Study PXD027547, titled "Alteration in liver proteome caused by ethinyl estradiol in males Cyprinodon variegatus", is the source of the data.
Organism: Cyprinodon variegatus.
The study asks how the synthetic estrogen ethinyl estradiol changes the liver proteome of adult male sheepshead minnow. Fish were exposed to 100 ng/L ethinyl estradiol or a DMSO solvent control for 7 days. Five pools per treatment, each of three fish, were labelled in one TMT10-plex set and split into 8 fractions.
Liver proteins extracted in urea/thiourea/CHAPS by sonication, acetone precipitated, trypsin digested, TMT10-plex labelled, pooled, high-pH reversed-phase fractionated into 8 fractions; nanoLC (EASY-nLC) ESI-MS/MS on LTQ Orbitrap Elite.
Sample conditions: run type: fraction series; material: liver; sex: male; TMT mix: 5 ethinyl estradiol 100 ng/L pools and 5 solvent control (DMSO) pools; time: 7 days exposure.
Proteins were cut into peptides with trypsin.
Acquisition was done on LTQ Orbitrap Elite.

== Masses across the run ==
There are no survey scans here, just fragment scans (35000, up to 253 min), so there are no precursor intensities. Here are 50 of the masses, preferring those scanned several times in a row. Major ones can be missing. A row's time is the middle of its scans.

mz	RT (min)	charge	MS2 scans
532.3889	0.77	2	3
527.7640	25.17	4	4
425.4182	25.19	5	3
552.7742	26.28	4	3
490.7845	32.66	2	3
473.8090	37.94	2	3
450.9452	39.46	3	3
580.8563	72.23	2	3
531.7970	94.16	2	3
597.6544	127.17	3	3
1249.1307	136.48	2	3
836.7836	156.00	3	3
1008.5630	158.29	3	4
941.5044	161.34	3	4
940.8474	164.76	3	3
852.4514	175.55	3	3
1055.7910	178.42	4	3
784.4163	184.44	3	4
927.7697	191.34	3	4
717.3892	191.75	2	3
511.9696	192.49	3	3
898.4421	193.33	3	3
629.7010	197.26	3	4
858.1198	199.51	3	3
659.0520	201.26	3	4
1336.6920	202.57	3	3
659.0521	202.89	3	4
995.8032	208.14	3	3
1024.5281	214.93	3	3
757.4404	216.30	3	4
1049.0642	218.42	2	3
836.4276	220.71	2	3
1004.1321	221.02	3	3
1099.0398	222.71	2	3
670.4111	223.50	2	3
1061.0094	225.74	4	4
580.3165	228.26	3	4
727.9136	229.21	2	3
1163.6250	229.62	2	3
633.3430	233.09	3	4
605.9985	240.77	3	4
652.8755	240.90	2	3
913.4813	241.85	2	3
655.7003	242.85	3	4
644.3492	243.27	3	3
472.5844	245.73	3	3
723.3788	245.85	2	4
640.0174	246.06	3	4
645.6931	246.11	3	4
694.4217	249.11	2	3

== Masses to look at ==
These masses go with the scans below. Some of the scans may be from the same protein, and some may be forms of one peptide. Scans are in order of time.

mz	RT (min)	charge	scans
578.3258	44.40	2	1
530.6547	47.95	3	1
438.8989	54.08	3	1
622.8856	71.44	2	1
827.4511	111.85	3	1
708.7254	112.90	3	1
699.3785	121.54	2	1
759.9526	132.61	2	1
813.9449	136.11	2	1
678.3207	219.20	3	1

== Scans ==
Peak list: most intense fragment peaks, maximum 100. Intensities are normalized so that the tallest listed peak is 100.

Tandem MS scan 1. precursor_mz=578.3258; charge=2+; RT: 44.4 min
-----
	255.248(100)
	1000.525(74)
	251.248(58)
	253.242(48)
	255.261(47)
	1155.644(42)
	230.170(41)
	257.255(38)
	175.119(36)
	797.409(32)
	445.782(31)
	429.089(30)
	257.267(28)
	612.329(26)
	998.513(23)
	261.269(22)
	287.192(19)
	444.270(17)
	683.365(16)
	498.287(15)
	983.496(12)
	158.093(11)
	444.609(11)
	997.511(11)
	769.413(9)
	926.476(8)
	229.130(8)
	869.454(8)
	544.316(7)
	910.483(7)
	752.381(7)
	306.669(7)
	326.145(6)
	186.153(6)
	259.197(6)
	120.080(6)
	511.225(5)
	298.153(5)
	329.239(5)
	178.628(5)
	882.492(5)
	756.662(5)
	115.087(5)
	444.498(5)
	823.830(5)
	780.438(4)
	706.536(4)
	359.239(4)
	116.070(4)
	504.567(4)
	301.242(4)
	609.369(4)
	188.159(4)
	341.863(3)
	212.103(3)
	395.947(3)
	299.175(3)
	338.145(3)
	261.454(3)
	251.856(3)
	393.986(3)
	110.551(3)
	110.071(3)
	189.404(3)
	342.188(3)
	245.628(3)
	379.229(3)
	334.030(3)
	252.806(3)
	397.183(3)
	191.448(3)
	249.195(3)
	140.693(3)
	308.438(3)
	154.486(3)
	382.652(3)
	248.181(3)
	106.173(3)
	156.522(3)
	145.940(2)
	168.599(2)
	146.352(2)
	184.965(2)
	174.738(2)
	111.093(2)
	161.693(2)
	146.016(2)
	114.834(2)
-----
Fragment annotation: 158.093 y1-17, 175.119 y1, 229.130 y2-17, 230.170 tag ion, 259.197 a1, 287.192 b1, 359.239 y3, 498.287 b3, 544.316 y5, 612.329 b4, 683.365 b5, 769.413 a6, 797.409 b6, 869.454 y8, 882.492 a7, 910.483 b7, 1155.644 parent
Putative peptide: (tmt)-GPNNANLAR
Confidence: 0.99

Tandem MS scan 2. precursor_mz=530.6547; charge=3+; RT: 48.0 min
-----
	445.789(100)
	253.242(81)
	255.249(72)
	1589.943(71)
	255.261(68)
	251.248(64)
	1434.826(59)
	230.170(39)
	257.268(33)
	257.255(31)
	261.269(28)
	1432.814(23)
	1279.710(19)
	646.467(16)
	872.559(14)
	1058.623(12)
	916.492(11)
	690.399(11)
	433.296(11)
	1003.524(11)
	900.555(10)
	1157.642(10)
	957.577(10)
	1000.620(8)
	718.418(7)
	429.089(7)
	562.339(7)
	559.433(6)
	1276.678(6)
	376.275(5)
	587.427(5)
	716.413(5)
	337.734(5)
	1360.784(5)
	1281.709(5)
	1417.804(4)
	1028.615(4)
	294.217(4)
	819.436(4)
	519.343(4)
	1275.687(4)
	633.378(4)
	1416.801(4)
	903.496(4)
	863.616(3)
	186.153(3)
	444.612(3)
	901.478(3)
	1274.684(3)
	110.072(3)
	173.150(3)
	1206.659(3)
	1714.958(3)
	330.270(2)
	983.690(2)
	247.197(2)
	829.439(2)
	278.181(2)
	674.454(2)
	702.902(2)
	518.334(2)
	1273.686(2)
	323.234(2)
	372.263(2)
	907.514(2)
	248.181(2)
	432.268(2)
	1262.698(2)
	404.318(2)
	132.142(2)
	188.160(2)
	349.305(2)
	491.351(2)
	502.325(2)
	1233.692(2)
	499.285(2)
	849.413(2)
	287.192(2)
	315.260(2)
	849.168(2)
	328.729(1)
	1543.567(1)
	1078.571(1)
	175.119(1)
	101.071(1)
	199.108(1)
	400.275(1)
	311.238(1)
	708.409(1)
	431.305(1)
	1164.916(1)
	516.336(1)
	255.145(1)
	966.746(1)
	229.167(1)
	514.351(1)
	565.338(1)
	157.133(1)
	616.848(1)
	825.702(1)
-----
Fragment annotation: 230.170 tag ion, 294.217 b1^2, 328.729 b2-18^2, 337.734 b2^2, 376.275 y1, 433.296 y2, 559.433 a1, 562.339 y3, 587.427 b1, 633.378 y4, 646.467 a2, 674.454 b2, 690.399 y5, 819.436 y6, 872.559 a4, 900.555 b4, 916.492 y7, 957.577 b5, 1000.620 a6, 1003.524 y8, 1028.615 b6, 1157.642 b7, 1589.943 parent
Putative peptide: (tmt)-K(tmt)SPEGAEGK(tmt)
Confidence: 0.90

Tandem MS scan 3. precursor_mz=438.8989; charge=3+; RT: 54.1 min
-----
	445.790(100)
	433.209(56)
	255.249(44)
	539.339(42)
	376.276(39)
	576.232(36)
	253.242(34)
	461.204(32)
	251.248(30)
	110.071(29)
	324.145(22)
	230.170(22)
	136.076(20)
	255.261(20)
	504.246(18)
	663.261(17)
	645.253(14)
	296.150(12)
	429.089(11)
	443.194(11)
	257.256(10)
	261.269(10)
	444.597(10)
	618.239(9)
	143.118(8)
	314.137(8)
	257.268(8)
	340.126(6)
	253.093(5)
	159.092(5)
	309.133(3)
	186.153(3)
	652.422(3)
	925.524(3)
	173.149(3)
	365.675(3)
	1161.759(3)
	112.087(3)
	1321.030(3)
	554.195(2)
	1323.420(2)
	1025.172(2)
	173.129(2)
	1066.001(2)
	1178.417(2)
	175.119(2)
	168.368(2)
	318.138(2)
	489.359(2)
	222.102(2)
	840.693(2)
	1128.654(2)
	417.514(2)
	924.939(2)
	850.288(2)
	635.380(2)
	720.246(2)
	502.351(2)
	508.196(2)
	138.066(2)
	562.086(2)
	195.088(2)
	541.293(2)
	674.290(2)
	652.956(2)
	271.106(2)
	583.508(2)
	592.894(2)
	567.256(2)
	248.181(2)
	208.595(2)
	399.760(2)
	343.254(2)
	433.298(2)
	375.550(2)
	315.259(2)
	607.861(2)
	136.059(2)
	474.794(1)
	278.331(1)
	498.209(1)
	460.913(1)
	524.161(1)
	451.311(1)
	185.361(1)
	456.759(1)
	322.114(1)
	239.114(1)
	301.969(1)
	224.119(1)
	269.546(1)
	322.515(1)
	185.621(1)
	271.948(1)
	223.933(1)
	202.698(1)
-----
Fragment annotation: 110.071 H immonium, 136.076 Y immonium, 159.092 W immonium, 222.102 b3-18^2, 230.170 tag ion, 253.093 int. HD, 296.150 a2, 322.114 int. HDS-18, 324.145 b2, 340.126 int. HDS, 376.276 y1, 433.209 a3, 443.194 b3-18, 461.204 b3, 539.339 y2, 576.232 b4, 645.253 b5-18, 652.422 y3, 663.261 b5
Putative peptide: HWHDSLYK(tmt)
Confidence: 0.99

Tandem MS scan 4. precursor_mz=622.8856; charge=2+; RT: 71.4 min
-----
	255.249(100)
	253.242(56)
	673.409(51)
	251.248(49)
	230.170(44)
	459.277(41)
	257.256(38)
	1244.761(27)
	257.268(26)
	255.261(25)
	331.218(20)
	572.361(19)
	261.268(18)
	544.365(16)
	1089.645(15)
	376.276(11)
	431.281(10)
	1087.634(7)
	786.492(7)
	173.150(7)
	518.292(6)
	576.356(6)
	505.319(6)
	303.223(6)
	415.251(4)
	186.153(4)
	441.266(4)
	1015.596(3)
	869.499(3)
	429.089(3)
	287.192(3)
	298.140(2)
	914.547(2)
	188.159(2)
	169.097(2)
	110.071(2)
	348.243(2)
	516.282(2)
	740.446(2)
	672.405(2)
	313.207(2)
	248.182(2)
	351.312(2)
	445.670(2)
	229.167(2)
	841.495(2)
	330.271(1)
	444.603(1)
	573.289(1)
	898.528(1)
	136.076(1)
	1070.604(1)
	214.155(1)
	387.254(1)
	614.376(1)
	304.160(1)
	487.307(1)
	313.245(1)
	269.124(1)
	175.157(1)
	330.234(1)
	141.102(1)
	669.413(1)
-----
Fragment annotation: 230.170 tag ion, 313.207 y2-18, 331.218 y2, 431.281 a3, 441.266 b3-18, 459.277 b3, 544.365 a4, 572.361 b4, 614.376 parent-17^2, 673.409 b5, 786.492 b6, 914.547 b7, 1244.761 parent
Putative peptide: (tmt)-ASAITIQRR
Confidence: 0.45

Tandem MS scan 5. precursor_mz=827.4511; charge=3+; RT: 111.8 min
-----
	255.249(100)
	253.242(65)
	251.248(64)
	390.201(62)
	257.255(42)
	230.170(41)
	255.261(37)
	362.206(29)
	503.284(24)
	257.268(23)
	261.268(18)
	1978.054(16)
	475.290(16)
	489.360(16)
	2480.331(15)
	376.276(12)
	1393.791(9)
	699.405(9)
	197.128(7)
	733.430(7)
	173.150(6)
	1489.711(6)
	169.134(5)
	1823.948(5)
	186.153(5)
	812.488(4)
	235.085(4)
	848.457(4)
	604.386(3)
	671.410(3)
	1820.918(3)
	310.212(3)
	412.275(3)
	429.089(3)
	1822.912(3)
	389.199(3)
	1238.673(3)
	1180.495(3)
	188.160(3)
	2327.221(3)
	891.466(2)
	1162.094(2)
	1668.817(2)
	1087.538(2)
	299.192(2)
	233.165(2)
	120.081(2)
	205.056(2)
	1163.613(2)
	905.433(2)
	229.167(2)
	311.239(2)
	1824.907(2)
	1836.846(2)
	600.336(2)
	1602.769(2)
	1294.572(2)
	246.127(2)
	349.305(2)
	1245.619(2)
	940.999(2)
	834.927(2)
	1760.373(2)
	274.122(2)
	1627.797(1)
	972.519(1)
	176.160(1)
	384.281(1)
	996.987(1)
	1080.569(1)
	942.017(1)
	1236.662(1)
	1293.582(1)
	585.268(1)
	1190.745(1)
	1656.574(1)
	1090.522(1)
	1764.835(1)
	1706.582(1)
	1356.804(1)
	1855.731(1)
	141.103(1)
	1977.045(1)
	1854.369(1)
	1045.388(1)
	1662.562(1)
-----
Fragment annotation: 230.170 tag ion, 310.212 int. IPV, 362.206 a1, 376.276 y1, 390.201 b1, 475.290 a2, 489.360 y2, 503.284 b2, 585.268 int. PVIC(cam)D, 600.336 b3, 604.386 y3, 671.410 a4, 699.405 b4, 733.430 y4, 812.488 b5, 834.927 y10^2, 848.457 y5, 891.466 y11^2, 940.999 y12^2, 972.519 b6, 1087.538 b7, 1393.791 y8, 1978.054 y13, 2480.331 parent
Putative peptide: (tmt)-C(cam)IPVIC(cam)DSTK(tmt)DEDIK(tmt)
Confidence: 0.99

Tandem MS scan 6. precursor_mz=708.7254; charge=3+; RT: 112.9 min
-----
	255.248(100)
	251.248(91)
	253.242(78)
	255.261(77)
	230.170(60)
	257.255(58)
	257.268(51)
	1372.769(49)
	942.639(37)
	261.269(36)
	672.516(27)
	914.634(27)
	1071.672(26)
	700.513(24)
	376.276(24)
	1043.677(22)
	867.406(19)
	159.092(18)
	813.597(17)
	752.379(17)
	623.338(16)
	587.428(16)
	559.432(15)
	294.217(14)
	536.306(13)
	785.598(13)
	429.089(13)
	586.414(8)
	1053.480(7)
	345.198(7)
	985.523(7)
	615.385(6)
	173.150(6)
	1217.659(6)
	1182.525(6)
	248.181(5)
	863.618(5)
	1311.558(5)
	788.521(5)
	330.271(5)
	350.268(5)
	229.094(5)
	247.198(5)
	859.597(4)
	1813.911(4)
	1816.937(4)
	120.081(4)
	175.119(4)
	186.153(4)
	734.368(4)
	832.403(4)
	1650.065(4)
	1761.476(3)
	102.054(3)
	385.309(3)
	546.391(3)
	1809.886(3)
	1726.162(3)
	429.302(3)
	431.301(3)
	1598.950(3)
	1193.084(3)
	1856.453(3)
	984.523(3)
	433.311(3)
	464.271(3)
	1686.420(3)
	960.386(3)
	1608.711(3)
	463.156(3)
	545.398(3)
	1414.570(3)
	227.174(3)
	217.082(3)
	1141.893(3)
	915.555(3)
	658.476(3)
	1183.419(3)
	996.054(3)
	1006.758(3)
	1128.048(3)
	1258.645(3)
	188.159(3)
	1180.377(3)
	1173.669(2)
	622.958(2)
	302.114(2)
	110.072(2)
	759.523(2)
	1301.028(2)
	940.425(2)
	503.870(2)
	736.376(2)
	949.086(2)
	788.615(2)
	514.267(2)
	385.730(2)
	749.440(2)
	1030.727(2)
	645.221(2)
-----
Fragment annotation: 102.054 E immonium, 159.092 W immonium, 230.170 tag ion, 294.217 b1^2, 376.276 y1, 536.306 y2, 559.432 a1, 587.428 b1, 623.338 y3, 672.516 a2, 700.513 b2, 734.368 y4-18, 752.379 y4, 785.598 a3, 813.597 b3, 867.406 y5, 942.639 b4, 1053.480 y6, 1071.672 b5, 1182.525 y7
Putative peptide: (tmt)-K(tmt)ILEEWDESC(cam)K(tmt)
Confidence: 0.99

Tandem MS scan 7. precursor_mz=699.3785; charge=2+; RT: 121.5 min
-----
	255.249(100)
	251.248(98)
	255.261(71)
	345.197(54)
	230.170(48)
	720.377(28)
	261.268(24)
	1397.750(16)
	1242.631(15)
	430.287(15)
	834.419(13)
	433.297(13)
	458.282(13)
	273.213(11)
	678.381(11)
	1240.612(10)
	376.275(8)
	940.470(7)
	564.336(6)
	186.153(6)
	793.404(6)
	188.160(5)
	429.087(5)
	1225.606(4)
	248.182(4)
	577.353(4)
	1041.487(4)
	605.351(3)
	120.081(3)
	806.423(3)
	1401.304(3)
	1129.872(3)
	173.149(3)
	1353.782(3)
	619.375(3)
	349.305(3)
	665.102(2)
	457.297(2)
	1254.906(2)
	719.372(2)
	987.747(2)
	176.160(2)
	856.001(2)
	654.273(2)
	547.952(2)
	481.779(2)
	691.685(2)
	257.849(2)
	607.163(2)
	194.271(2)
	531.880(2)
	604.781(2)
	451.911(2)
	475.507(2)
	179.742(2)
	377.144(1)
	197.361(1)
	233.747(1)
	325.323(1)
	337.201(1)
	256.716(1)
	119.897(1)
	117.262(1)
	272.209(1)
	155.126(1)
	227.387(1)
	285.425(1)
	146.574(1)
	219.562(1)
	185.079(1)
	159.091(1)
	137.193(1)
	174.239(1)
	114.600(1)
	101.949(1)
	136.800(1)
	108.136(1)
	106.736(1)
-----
Fragment annotation: 120.081 F immonium, 230.170 tag ion, 345.197 b1, 376.275 y1, 377.144 int. FDN, 430.287 a2, 433.297 y2, 458.282 b2, 564.336 y3, 577.353 a3, 605.351 b3, 678.381 y4, 720.377 b4, 793.404 y5, 806.423 a5, 834.419 b5, 940.470 y6, 1397.750 parent
Putative peptide: (tmt)-DIFDNMGK(tmt)
Confidence: 0.99

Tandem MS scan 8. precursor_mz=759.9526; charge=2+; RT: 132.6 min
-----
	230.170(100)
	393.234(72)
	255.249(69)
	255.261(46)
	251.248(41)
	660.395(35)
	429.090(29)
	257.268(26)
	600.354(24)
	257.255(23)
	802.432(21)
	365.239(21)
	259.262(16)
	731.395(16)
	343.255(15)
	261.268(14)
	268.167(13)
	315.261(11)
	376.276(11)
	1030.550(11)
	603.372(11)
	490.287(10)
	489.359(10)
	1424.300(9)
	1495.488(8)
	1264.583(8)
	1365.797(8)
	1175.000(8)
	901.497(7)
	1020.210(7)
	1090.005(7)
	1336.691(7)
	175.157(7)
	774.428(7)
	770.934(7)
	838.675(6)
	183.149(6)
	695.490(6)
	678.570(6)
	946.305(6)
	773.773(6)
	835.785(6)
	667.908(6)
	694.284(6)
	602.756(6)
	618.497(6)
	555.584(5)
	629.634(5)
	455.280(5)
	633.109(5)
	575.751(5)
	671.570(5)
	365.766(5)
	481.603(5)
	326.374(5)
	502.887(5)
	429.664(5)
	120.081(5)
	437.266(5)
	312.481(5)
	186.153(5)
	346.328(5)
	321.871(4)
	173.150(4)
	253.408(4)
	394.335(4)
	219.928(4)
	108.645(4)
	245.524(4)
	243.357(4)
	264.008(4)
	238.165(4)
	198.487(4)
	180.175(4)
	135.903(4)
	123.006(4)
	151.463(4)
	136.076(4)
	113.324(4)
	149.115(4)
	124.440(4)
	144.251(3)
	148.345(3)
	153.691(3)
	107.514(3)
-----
Fragment annotation: 230.170 tag ion, 315.261 a1, 343.255 b1, 376.276 y1, 489.359 y2, 600.354 b4, 731.395 b5, 802.432 b6, 901.497 b7, 1030.550 b8
Putative peptide: (tmt)-LAADMAVELK(tmt)
Confidence: 0.90

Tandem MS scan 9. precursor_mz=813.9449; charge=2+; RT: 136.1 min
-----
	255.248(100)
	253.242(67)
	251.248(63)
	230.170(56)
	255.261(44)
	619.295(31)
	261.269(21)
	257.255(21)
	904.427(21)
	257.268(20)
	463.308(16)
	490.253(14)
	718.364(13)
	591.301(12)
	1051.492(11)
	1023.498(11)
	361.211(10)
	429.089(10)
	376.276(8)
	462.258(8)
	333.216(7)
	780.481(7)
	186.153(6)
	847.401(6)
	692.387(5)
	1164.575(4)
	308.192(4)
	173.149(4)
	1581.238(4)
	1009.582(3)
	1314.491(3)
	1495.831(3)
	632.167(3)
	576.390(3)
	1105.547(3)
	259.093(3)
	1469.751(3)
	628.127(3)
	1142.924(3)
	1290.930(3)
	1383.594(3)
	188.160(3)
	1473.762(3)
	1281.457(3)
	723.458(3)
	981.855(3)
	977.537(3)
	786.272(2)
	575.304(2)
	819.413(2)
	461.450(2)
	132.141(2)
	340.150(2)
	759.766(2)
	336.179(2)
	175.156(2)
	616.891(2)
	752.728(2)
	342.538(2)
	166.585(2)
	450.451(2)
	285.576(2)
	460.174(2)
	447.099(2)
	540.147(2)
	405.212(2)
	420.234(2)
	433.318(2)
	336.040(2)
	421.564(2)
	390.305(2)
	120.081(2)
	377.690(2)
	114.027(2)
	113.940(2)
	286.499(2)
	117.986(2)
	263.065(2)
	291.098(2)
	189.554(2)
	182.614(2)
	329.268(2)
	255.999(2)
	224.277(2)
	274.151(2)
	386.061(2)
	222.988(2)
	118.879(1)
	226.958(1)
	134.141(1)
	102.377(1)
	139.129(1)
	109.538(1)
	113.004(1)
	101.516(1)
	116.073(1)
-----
Fragment annotation: 120.081 F immonium, 230.170 tag ion, 333.216 a1, 361.211 b1, 376.276 y1, 405.212 int. GFIS, 462.258 a2, 463.308 y2, 490.253 b2, 576.390 y3, 591.301 a3, 619.295 b3, 718.364 b4, 723.458 y4, 780.481 y5, 819.413 a5, 847.401 b5, 904.427 b6, 1023.498 a7, 1051.492 b7, 1164.575 b8
Putative peptide: (tmt)-MEEVEGFISK(tmt)
Confidence: 0.99

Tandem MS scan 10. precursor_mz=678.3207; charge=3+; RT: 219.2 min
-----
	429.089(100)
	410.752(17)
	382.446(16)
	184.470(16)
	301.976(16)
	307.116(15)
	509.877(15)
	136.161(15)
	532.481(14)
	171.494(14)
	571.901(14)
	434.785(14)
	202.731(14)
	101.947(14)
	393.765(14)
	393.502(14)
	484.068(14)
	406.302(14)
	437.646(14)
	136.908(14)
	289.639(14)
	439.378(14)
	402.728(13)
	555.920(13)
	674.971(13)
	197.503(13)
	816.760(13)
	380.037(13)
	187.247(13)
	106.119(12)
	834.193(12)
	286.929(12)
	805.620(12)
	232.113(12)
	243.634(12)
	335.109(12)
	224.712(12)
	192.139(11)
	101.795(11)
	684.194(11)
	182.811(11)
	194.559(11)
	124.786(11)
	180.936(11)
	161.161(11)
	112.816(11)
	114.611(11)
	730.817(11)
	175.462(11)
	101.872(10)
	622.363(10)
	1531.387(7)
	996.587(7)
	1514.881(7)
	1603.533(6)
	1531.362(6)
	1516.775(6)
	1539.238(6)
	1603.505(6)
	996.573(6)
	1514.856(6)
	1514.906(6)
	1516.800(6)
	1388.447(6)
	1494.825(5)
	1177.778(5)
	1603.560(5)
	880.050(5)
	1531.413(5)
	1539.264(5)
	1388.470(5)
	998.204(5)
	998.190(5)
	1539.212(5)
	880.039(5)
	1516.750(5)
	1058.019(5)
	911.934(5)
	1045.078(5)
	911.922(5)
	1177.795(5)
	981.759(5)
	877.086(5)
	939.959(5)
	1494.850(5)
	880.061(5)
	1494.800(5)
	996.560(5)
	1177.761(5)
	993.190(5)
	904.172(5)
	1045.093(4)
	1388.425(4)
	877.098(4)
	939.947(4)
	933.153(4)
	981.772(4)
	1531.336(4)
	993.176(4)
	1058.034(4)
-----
Fragment annotation: no ion series assigned
Putative peptide: none found

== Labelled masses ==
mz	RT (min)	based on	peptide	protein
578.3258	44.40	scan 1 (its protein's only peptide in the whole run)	(tmt)-GPNNANLAR	Protein arginine N-methyltransferase 5 (A0A3Q2FK83) (rests on one peptide)
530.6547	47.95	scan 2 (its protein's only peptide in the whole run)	(tmt)-K(tmt)SPEGAEGK(tmt)	High mobility group nucleosome-binding domain-containing protein 3 (A0A3Q2E618) (rests on one peptide)
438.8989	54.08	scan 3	HWHDSLYK(tmt)	Serpin domain-containing protein (A0A3Q2DLZ7)
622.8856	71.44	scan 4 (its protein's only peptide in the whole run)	(tmt)-ASAITIQRR (only a guess)	Myosin IXAb (A0A3Q2FCJ8), if the peptide is right (rests on one peptide)
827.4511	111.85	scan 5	(tmt)-C(cam)IPVIC(cam)DSTK(tmt)DEDIK(tmt)	Dehydrogenase/reductase (SDR family) member 1 (A0A3Q2CI36)
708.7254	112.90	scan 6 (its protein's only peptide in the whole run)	(tmt)-K(tmt)ILEEWDESC(cam)K(tmt)	Mesencephalic astrocyte-derived neurotrophic factor (A0A3Q2EF80) (rests on one peptide)
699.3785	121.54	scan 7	(tmt)-DIFDNMGK(tmt)	Dehydrogenase/reductase (SDR family) member 1 (A0A3Q2CI36)
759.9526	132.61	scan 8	(tmt)-LAADMAVELK(tmt)	Dehydrogenase/reductase (SDR family) member 1 (A0A3Q2CI36)
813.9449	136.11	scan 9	(tmt)-MEEVEGFISK(tmt)	Serpin domain-containing protein (A0A3Q2DLZ7)
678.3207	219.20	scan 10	unknown	-

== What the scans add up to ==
- Scans 3 and 9: 2 peptides of Serpin domain-containing protein (A0A3Q2DLZ7). These scans cover residues 272-281 and 286-293 of its 406 residues.
- Scans 5, 7 and 8: 3 peptides of Dehydrogenase/reductase (SDR family) member 1 (A0A3Q2CI36). These scans cover residues 56-70, 97-104 and 171-180 of its 296 residues.